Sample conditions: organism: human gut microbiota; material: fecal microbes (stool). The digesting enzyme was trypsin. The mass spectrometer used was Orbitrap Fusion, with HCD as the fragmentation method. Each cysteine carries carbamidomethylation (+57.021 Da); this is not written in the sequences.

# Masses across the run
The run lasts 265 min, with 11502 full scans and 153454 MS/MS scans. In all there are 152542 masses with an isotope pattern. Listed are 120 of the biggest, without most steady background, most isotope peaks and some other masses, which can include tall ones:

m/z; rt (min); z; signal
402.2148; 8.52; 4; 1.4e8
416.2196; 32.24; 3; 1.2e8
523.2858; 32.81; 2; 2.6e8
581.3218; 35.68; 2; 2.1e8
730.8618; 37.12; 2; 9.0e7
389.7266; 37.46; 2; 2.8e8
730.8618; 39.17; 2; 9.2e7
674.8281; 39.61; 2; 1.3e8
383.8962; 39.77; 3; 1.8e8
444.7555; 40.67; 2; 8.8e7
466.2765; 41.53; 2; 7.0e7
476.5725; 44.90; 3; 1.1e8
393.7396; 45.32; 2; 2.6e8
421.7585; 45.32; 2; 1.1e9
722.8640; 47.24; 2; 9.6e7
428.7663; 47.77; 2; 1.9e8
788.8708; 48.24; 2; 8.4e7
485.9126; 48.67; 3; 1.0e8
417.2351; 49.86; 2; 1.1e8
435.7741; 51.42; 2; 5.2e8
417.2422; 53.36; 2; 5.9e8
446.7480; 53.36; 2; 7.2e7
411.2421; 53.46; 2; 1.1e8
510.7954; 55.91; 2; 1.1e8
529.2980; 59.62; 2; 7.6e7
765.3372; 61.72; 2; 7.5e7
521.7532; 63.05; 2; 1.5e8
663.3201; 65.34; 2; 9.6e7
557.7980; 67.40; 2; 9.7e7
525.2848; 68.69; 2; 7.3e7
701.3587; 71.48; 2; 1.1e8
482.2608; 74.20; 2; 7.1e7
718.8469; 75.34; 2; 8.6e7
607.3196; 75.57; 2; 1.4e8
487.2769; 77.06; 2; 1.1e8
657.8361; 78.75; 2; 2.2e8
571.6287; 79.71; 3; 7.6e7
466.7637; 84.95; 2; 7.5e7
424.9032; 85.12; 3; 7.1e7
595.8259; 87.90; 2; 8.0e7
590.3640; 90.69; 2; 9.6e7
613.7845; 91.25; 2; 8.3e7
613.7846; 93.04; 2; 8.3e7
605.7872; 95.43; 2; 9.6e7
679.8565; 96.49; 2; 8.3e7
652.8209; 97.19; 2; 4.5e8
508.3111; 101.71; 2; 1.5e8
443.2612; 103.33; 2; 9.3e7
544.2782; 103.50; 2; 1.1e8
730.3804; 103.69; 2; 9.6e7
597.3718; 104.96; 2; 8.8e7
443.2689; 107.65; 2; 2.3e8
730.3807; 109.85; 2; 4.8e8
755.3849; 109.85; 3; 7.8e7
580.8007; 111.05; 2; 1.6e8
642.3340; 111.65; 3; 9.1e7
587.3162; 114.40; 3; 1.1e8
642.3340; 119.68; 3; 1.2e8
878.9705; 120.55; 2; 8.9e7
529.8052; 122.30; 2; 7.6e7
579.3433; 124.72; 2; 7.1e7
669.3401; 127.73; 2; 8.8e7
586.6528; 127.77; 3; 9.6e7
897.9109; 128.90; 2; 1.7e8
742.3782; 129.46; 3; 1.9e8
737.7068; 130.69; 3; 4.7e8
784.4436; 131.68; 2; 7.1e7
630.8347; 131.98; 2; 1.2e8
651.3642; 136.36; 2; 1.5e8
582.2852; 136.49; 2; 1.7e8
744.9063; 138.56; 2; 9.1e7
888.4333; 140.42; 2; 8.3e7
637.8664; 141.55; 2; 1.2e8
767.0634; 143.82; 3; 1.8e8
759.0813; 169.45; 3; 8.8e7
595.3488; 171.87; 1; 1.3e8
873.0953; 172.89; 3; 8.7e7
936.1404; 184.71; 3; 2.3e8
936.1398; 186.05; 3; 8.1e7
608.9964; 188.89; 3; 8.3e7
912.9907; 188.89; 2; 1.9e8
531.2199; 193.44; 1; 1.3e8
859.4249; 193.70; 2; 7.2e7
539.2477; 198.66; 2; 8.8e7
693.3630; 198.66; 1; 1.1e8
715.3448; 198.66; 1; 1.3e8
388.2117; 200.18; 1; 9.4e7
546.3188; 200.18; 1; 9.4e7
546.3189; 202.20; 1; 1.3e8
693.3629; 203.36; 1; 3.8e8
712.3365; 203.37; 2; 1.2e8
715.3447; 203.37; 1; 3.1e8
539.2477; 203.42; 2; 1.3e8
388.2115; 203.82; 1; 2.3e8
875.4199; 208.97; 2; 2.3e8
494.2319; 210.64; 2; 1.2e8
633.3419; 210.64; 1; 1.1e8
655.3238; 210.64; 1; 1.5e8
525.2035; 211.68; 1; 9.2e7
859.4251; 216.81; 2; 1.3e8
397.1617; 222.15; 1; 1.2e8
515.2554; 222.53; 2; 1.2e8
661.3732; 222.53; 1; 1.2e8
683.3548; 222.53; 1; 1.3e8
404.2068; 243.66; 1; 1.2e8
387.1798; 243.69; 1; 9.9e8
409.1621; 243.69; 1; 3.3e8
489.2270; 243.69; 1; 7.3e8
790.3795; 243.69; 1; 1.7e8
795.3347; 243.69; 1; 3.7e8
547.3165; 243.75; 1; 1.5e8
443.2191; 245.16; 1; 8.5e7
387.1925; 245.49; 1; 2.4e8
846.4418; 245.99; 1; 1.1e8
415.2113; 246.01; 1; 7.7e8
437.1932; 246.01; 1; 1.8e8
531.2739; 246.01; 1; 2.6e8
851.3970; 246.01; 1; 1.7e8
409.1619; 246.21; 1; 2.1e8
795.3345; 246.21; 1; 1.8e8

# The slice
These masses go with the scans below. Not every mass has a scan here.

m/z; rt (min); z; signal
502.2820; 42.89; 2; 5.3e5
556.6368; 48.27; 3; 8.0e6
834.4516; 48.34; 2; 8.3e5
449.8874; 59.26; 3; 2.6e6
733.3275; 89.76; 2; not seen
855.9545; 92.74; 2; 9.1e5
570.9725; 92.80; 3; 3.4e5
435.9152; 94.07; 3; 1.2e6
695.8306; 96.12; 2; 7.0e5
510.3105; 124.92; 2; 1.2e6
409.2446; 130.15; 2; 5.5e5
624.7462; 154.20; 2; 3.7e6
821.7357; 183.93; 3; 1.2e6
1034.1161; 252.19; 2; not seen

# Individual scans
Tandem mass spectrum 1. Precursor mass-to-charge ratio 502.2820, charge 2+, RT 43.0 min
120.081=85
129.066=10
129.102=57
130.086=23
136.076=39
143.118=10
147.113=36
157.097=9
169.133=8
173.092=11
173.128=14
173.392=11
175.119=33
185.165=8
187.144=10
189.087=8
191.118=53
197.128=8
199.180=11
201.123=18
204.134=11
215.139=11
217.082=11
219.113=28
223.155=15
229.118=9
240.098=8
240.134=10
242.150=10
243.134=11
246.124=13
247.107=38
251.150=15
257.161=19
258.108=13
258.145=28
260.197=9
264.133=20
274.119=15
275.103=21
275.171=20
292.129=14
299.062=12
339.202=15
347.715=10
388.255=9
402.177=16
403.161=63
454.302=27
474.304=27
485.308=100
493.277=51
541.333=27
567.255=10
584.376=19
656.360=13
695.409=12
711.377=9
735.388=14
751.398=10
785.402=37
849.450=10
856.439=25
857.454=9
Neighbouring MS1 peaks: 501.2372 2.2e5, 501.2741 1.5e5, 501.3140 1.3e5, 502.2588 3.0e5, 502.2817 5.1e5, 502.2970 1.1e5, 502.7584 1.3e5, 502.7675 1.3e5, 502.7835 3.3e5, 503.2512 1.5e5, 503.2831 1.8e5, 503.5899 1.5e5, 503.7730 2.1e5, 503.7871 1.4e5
Interpreted peaks:
  485.308 y4
  403.161 b3-NH3
  129.102 y1-H2O
  493.277 parent-H2O(2+)
  136.076 Imm-Y
  147.113 y1
  258.145 y2-NH3
  130.086 y1-NH3
  275.103 b2-NH3
  264.133 a2
  275.171 y2
  584.376 y5
  257.161 y2-H2O
  402.177 b3-H2O
  274.119 b2-H2O
  339.202 int(PLQ)
  292.129 b2
  695.409 y6-NH3
  711.377 b6-H2O
  857.454 b7
  388.255 y3
Possible peptides:
1) QYQVPLQK	secure

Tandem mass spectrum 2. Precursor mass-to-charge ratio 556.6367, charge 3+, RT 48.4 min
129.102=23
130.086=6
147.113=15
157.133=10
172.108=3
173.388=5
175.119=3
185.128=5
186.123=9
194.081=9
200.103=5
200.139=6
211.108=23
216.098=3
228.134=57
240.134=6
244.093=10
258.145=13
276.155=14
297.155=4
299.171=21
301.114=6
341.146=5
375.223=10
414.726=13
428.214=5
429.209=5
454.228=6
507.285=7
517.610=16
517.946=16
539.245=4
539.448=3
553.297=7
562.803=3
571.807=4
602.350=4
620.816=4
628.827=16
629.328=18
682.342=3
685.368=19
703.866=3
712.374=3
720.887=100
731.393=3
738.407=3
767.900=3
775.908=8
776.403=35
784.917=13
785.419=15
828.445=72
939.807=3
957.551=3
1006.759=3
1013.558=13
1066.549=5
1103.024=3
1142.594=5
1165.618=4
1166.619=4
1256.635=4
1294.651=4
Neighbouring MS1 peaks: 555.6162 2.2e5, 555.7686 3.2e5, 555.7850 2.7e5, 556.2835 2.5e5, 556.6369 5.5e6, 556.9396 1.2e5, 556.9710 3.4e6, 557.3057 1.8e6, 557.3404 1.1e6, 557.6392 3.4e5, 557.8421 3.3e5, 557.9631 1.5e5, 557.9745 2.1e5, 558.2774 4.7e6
Interpreted peaks:
  720.887 y13(2+)
  828.445 y7
  228.134 b2
  776.403 y14-NH3(2+)
  211.108 b2-NH3
  129.102 y1-H2O
  299.171 b3
  685.368 y12(2+)
  629.328 y11(2+) iso1
  628.827 y11(2+)
  785.419 y14(2+) iso1
  147.113 y1
  276.155 y2
  1013.558 y9
  258.145 y2-H2O
  784.917 y14(2+)
  414.726 y7(2+)
  375.223 y3
  157.133 int(AL-CO)
  244.093 int(NE)
  186.123 int(GK)
  775.908 y14-H2O(2+)
  507.285 y9(2+)
  553.297 int(PENIV)
  130.086 y1-NH3
  301.114 int(NEG)
  200.139 a2
  454.228 int(PENI)
  185.128 int(AL)
  1066.549 b10
  341.146 int(PEN)
  428.214 int(ALNE)
  200.103 int(QA)
  429.209 int(NEGK)
  1142.594 y10
  1256.635 y11
  602.350 y5
  571.807 y10(2+)
  562.803 y10-H2O(2+)
  731.393 y6
  216.098 int(NE-CO)
  682.342 int(PENIVE)
  172.108 int(QA-CO)
Possible peptides:
1) VQALNEGKPENIVEK	secure

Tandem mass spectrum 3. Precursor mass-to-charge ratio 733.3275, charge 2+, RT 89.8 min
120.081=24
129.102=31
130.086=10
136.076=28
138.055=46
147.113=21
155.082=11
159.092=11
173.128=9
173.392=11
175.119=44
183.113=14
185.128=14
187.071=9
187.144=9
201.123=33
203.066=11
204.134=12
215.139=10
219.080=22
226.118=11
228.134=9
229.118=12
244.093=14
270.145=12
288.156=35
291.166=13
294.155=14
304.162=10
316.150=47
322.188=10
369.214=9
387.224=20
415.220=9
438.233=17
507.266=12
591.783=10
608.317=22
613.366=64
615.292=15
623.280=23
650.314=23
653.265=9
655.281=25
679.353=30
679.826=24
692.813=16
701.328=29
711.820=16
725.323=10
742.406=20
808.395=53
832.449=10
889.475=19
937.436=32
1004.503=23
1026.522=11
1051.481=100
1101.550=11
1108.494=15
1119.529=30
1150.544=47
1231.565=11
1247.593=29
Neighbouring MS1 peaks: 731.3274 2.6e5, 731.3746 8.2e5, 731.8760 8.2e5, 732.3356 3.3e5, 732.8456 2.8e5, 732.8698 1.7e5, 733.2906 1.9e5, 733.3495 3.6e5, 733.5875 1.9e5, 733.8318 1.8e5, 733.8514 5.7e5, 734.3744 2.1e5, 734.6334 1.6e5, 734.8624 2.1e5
Interpreted peaks: no ion series assigned
Possible peptides: no peptide assigned

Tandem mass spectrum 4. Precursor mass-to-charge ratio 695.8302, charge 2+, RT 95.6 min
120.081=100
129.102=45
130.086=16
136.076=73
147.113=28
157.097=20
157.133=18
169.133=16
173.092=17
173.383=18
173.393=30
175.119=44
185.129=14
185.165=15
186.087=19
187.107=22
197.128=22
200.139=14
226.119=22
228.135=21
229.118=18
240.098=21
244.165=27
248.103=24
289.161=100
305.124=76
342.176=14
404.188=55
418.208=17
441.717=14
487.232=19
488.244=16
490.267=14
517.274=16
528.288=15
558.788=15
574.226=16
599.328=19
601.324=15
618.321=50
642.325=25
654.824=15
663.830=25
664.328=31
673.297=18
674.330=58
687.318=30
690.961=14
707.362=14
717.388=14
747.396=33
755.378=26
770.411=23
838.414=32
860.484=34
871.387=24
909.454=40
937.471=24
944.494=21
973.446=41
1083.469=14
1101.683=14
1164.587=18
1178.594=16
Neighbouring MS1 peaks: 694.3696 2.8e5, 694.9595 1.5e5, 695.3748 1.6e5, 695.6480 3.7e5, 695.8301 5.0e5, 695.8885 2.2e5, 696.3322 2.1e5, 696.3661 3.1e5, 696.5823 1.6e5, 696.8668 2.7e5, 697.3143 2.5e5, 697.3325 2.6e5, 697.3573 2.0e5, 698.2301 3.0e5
Interpreted peaks:
  289.161 y3
  120.081 Imm-F
  305.124 b3
  404.188 y4
  618.321 y6
  175.119 y1
  973.446 y9
  909.454 y9-CH4SO
  838.414 y8-CH4SO
  664.328 parent-CH4SO(2+) iso1
  687.318 parent-NH3(2+)
  755.378 y7
  663.830 parent-CH4SO(2+)
  248.103 b2
  487.232 y9(2+)
  418.208 b4
  517.274 y5
Possible peptides:
1) [Carbamyl]-GFGIAM[Oxidation]HTLDGGR	probable

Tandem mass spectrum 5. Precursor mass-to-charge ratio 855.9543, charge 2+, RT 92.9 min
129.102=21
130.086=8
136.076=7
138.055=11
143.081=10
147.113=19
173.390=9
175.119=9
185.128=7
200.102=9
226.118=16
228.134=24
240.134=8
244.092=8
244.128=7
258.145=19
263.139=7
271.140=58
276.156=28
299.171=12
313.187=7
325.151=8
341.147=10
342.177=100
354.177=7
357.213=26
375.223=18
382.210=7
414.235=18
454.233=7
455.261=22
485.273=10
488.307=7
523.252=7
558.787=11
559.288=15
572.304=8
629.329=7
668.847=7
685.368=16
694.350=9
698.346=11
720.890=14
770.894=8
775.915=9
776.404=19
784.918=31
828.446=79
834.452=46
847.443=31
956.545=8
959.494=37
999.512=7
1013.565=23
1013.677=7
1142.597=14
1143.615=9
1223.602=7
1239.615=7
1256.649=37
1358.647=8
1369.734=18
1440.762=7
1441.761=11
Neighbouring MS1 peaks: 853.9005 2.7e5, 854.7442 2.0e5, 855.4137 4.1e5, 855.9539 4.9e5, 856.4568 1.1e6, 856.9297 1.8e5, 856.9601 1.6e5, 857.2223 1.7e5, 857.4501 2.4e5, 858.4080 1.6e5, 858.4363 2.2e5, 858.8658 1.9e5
Against scan 2, this peptide measures about 43.01 Da heavier. Shared peaks include scan 2's y3, y7, y9, y10, y11, y12(2+), y13(2+) and y14(2+). Shifted by that mass: that scan's b2 to 271.140, b3 to 342.177.
Interpreted peaks:
  342.177 b3
  828.446 y7
  271.140 b2
  1256.649 y11
  847.443 parent-NH3(2+)
  784.918 y14(2+)
  276.156 y2
  357.213 y3-H2O
  228.134 int(LN)
  1013.565 y9
  455.261 b4
  129.102 y1-H2O
  258.145 y2-H2O
  147.113 y1
  776.404 y14-NH3(2+)
  375.223 y3
  1369.734 y12
  685.368 y12(2+)
  1142.597 y10
  720.890 y13(2+)
  299.171 int(ALN)
  1441.761 y13 iso1
  698.346 b6
  143.081 b1
  341.147 int(PEN)
  200.102 int(QA)
  775.915 y14-H2O(2+)
  325.151 b3-NH3
  244.092 int(NE)
  130.086 y1-NH3
  956.545 y8
  185.128 int(AL)
  1239.615 y11-NH3
  1223.602 b11
  1440.762 y13
  668.847 b12(2+)
  454.233 int(PENI)
  313.187 int(QAL)
  488.307 y4
Possible peptides:
1) [Carbamyl]-VQALNEGKPENIVEK	probable

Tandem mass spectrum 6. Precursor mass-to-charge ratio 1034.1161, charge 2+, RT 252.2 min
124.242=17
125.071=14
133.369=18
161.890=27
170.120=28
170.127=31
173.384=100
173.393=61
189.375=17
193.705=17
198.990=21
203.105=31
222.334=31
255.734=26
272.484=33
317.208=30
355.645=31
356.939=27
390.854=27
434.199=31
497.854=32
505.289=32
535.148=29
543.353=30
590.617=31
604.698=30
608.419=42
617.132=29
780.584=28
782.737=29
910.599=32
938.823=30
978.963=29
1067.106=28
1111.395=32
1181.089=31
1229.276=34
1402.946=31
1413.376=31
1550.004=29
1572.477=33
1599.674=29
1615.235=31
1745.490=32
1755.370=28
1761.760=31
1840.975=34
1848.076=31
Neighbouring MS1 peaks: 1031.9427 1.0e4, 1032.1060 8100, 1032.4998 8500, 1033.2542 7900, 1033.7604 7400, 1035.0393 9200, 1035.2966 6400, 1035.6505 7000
Interpreted peaks: no ion series assigned
Possible peptides: unknown

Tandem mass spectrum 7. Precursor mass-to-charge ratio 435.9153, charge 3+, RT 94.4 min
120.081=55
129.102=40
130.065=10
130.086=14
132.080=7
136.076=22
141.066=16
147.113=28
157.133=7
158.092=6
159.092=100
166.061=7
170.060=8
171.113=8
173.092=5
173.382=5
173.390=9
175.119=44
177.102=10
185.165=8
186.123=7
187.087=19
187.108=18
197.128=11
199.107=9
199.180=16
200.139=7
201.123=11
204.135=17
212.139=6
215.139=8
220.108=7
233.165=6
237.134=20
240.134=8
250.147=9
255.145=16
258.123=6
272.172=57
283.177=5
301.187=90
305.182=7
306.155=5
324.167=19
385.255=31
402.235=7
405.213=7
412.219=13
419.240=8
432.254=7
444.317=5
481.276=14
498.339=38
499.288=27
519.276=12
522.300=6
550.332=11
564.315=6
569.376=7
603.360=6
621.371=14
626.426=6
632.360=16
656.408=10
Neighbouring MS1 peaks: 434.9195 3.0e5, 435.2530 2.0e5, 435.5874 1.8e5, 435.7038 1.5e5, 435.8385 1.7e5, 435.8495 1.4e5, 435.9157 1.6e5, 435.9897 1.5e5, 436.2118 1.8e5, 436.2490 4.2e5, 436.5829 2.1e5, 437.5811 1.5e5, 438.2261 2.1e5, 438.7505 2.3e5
Interpreted peaks:
  159.092 Imm-W
  301.187 y3
  129.102 y1-H2O
  147.113 y1
  499.288 y5
  237.134 b2
  324.167 b3
  187.108 y2-NH3
  204.135 y2
  621.371 b6
  130.086 y1-NH3
  481.276 y5-H2O
  550.332 b5
  250.147 y5(2+)
  419.240 b4-H2O
  186.123 y2-H2O
  402.235 y4
  603.360 b6-H2O
  306.155 b3-H2O
  283.177 y3-H2O
Possible peptides:
1) VHSLIAWPTPGK	secure

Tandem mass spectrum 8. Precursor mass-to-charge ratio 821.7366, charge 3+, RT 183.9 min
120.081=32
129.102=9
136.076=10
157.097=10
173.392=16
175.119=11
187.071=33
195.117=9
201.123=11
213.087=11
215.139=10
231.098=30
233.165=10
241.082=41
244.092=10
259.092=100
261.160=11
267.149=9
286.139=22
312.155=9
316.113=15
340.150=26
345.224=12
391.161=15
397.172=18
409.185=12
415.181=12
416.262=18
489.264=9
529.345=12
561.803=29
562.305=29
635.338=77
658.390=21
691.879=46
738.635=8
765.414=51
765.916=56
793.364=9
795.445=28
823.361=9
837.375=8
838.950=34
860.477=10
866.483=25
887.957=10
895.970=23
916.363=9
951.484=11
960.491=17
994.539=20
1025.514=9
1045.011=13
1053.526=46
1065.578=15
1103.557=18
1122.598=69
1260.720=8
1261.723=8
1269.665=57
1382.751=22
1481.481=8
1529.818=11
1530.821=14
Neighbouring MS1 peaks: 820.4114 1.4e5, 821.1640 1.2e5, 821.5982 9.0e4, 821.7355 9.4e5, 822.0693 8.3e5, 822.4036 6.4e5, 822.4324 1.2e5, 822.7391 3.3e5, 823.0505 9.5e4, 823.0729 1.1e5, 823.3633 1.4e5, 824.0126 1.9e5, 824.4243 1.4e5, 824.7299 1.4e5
Interpreted peaks:
  259.092 b2
  635.338 y12(2+)
  1122.598 y11
  1269.665 y12
  765.916 y14(2+) iso1
  765.414 y14(2+)
  1053.526 y19(2+)
  691.879 y13(2+)
  241.082 b2-H2O
  838.950 y15(2+)
  187.071 int(GE)
  120.081 Imm-F
  231.098 a2
  562.305 y11(2+) iso1
  561.803 y11(2+)
  795.445 y7
  340.150 b3-H2O
  866.483 y8
  895.970 y16(2+)
  286.139 int(EVG)
  1382.751 y13
  658.390 y6
  994.539 y9
  397.172 b4-H2O
  416.262 y4
  960.491 y17(2+)
  1065.578 y10
  316.113 int(GEE)
  391.161 int(ENF)
  1530.821 y14 iso1
  1045.011 y19-NH3(2+)
  415.181 b4
  345.224 y3
  409.185 int(NFF)
  529.345 y5
  1529.818 y14
  261.160 int(FL)
  175.119 y1
  951.484 y17-H2O(2+)
  157.097 int(VG)
  233.165 int(FL-CO)
  244.092 int(EN)
  916.363 b8-H2O
  129.102 int(VG-CO)
  489.264 y9-NH3(2+)
Possible peptides:
1) EEVGEENFFLFGAQAHEIAGLR	secure

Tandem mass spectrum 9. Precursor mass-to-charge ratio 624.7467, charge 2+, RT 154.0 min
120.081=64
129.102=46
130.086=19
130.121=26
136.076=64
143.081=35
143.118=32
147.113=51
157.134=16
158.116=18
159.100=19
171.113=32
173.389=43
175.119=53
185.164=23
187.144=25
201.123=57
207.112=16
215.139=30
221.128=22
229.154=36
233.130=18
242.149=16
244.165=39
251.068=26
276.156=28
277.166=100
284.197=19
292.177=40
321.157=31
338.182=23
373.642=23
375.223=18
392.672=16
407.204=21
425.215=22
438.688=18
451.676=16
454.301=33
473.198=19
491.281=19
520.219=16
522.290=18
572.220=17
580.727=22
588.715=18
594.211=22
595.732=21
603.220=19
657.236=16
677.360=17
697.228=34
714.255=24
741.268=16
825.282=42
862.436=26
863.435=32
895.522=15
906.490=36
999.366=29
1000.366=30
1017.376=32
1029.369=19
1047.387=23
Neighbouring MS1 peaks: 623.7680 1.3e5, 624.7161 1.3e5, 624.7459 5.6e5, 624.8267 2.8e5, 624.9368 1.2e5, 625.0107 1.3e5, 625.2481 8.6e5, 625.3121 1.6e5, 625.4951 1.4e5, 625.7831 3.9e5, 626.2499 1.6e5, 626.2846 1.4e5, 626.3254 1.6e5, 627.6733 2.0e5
Interpreted peaks: no ion series assigned
Possible peptides: not identified

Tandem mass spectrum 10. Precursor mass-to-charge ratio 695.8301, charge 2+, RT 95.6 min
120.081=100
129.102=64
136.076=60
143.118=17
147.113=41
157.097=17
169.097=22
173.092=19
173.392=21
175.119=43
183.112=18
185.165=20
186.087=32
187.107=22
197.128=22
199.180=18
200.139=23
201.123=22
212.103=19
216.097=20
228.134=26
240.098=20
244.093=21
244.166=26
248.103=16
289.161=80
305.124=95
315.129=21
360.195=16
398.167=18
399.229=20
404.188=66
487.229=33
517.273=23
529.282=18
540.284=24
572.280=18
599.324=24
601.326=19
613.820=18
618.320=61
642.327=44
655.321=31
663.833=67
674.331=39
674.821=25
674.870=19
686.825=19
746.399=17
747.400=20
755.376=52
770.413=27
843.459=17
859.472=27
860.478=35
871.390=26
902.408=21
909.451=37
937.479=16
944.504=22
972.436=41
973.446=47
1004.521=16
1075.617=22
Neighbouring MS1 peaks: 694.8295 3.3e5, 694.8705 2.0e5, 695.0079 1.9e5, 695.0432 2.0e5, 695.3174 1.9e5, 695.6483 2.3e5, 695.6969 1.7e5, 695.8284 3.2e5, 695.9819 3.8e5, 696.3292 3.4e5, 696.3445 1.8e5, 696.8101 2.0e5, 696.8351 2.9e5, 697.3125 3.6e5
Same precursor as scan 4 and at about the same time. Recurring here: scan 4's y1, y3, y4, y5, y6, y7, y9 and y9(2+).
Interpreted peaks:
  120.081 Imm-F
  305.124 b3
  289.161 y3
  663.833 parent-CH4SO(2+)
  404.188 y4
  618.320 y6
  755.376 y7
  973.446 y9
  175.119 y1
  909.451 y9-CH4SO
  487.229 y9(2+)
  540.284 y11-CH4SO(2+)
  517.273 y5
  902.408 y8
  686.825 parent-H2O(2+)
  572.280 y11(2+)
  248.103 b2
Possible peptides:
1) [Carbamyl]-GFGIAM[Oxidation]HTLDGGR	favoured

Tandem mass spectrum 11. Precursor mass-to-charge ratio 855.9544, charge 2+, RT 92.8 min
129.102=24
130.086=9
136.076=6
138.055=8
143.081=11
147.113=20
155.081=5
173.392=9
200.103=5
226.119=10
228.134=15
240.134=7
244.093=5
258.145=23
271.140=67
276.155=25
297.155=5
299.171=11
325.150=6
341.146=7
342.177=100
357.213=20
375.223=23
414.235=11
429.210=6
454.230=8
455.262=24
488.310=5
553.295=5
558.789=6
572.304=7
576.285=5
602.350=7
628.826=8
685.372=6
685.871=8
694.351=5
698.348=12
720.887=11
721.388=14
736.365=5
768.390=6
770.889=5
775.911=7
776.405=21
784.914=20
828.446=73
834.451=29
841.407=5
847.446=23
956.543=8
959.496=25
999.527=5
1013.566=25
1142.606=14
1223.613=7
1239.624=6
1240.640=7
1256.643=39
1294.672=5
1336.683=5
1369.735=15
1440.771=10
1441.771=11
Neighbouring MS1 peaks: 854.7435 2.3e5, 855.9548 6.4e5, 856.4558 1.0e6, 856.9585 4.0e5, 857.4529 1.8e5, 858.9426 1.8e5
The same precursor as scan 5 and at about the same time. Shared peaks include that scan's y9, y10, y11, y12, y12(2+), y13, y13(2+) and y14(2+).
Interpreted peaks:
  342.177 b3
  828.446 y7
  271.140 b2
  1256.643 y11
  1013.566 y9
  276.155 y2
  129.102 y1-H2O
  455.262 b4
  847.446 parent-NH3(2+)
  258.145 y2-H2O
  375.223 y3
  776.405 y14-NH3(2+)
  147.113 y1
  357.213 y3-H2O
  784.914 y14(2+)
  228.134 int(LN)
  1369.735 y12
  1142.606 y10
  721.388 y13(2+) iso1
  698.348 b6
  1441.771 y13 iso1
  720.887 y13(2+)
  143.081 b1
  299.171 int(ALN)
  1440.771 y13
  130.086 y1-NH3
  628.826 y11(2+)
  956.543 y8
  685.871 y12(2+) iso1
  454.230 int(PENI)
  775.911 y14-H2O(2+)
  1223.613 b11
  602.350 y5
  341.146 int(PEN)
  1239.624 y11-NH3
  429.210 int(NEGK)
  325.150 b3-NH3
  685.372 y12(2+)
  1336.683 b12
  200.103 int(QA)
  244.093 int(NE)
  488.310 y4
  553.295 int(PENIV)
Possible peptides:
1) [Carbamyl]-VQALNEGKPENIVEK	probable

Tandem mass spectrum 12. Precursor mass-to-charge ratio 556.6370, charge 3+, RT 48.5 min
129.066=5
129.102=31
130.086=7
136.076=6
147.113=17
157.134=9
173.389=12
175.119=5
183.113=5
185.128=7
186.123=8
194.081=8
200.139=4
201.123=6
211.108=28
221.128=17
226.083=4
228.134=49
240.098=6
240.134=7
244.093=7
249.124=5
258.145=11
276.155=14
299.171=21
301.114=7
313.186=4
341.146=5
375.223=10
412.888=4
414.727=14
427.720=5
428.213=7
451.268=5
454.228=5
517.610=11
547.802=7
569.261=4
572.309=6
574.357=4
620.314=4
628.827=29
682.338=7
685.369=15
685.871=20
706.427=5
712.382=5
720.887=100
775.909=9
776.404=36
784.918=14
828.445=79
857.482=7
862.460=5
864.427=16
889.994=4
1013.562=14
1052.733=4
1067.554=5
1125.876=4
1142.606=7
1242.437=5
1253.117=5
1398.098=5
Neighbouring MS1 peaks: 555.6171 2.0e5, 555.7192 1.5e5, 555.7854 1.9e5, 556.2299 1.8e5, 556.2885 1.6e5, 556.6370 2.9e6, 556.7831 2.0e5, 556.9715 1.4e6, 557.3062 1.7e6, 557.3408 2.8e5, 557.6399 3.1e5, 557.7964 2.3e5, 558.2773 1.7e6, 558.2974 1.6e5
The same precursor as scan 2 and at about the same time. Shared peaks include that scan's y7, y7(2+), y9, y10, y11(2+), y12(2+), y13(2+) and y14(2+).
Interpreted peaks:
  720.887 y13(2+)
  828.445 y7
  228.134 b2
  776.404 y14-NH3(2+)
  129.102 y1-H2O
  628.827 y11(2+)
  211.108 b2-NH3
  299.171 b3
  685.871 y12(2+) iso1
  147.113 y1
  685.369 y12(2+)
  1013.562 y9
  276.155 y2
  414.727 y7(2+)
  784.918 y14(2+)
  258.145 y2-H2O
  375.223 y3
  157.134 int(AL-CO)
  775.909 y14-H2O(2+)
  186.123 int(GK)
  130.086 y1-NH3
  185.128 int(AL)
  1142.606 y10
  301.114 int(NEG)
  244.093 int(NE)
  682.338 int(PENIVE)
  428.213 int(ALNE)
  454.228 int(PENI)
  341.146 int(PEN)
  226.083 int(NE-H2O)
  313.186 int(QAL)
  620.314 y11-NH3(2+)
  200.139 a2
Possible peptides:
1) VQALNEGKPENIVEK	secure

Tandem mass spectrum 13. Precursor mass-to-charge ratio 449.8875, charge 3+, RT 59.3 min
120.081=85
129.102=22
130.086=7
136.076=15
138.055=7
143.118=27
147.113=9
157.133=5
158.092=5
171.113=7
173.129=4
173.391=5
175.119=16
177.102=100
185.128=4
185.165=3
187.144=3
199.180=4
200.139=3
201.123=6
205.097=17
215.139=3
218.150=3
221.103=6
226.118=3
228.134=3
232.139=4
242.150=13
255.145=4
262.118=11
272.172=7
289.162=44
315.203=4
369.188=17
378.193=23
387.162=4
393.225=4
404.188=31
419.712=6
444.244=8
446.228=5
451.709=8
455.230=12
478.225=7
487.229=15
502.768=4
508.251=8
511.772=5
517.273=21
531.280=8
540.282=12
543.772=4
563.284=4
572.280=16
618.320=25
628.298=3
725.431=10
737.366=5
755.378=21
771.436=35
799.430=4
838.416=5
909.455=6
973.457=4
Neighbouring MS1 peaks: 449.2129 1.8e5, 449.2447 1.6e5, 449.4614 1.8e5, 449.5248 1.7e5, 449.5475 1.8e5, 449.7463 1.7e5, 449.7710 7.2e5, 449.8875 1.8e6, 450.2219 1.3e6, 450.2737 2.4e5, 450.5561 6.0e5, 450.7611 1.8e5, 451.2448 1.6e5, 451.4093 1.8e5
Compared with scan 4, this peptide measures about 43.01 Da lighter. Shared peaks include scan 4's y1, y3, y4, y5, y6, y7, y9 and y9(2+). Shifted by that mass: scan 4's b2 to 205.097, b3 to 262.118.
Interpreted peaks:
  177.102 a2
  120.081 Imm-F
  289.162 y3
  404.188 y4
  143.118 int(GI-CO)
  618.320 y6
  378.193 y7(2+)
  517.273 y5
  755.378 y7
  205.097 b2
  369.188 y7-H2O(2+)
  175.119 y1
  572.280 y11(2+)
  487.229 y9(2+)
  242.150 int(GIA)
  540.282 y11-CH4SO(2+)
  455.230 y9-CH4SO(2+)
  262.118 b3
  451.709 y8(2+)
  171.113 int(GI)
  478.225 y9-H2O(2+)
  909.455 y9-CH4SO
  419.712 y8-CH4SO(2+)
  737.366 y7-H2O
  157.133 int(IA-CO)
  511.772 y10-CH4SO(2+)
  158.092 y1-NH3
  838.416 y8-CH4SO
  387.162 y4-NH3
  185.128 int(IA)
  973.457 y9
  232.139 y2
  543.772 y10(2+)
  187.144 int(TL-CO)
  215.139 int(TL)
Possible peptides:
1) GFGIAM[Oxidation]HTLDGGR	secure

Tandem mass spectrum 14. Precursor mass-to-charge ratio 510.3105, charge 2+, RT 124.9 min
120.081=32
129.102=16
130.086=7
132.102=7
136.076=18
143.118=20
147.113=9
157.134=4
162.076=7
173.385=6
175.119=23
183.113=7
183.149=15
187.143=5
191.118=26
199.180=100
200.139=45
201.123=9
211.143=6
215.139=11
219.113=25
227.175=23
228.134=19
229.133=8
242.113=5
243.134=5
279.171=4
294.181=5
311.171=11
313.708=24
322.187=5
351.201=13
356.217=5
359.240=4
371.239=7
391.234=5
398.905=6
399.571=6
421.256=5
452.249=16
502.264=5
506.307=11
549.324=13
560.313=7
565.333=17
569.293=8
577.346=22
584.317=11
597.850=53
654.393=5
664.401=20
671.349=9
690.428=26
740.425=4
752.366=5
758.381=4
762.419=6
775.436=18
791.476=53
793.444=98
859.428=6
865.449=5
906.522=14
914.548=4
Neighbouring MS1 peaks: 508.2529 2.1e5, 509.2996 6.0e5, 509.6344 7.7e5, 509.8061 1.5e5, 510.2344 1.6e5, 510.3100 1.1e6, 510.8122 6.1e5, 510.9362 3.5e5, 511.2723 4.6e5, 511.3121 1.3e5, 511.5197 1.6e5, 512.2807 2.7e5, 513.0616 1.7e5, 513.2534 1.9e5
Interpreted peaks:
  199.180 a2
  793.444 y7
  120.081 Imm-F
  227.175 b2
  664.401 y6
  775.436 y7-H2O
  565.333 y5
  452.249 y4
  129.102 y1-H2O
  906.522 y8
  351.201 y3
  147.113 y1
  130.086 y1-NH3
  356.217 b3
  294.181 y2
Possible peptides:
1) LIEVLTGFK	secure

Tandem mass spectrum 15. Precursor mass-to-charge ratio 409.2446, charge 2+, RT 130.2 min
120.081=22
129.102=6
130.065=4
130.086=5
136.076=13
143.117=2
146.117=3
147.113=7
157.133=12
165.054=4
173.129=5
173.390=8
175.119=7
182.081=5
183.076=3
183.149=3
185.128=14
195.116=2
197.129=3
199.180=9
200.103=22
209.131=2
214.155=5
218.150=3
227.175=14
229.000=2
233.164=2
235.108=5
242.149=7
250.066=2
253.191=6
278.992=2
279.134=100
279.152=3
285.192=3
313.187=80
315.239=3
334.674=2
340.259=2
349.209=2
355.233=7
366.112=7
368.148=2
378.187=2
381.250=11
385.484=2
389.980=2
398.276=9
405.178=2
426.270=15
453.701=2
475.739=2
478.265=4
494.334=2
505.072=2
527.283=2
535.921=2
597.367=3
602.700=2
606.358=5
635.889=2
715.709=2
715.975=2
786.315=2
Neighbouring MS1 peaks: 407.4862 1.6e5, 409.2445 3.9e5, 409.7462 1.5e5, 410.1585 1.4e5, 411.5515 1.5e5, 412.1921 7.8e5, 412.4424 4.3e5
Interpreted peaks:
  279.134 y2
  313.187 b3
  200.103 int(AQ)
  426.270 b4
  227.175 int(LL)
  185.128 b2
  136.076 Imm-Y
  157.133 a2
  398.276 a4
  199.180 int(LL-CO)
  242.149 int(QL)
  355.233 int(QLL)
  182.081 y1
  214.155 int(QL-CO)
  285.192 a3
Possible peptides:
1) IAQLLPY	uncertain

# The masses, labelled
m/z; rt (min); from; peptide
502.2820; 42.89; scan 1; QYQVPLQK
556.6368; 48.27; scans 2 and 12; VQALNEGKPENIVEK
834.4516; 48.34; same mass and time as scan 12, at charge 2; VQALNEGKPENIVEK
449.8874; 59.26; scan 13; GFGIAM[Oxidation]HTLDGGR
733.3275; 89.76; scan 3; not assigned
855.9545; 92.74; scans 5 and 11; [Carbamyl]-VQALNEGKPENIVEK
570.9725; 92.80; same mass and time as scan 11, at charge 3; [Carbamyl]-VQALNEGKPENIVEK
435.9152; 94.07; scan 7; VHSLIAWPTPGK
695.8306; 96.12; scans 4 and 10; [Carbamyl]-GFGIAM[Oxidation]HTLDGGR
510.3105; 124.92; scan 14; LIEVLTGFK
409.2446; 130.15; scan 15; IAQLLPY (only a guess)
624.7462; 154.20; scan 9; not assigned
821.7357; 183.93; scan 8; EEVGEENFFLFGAQAHEIAGLR
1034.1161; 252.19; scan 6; not assigned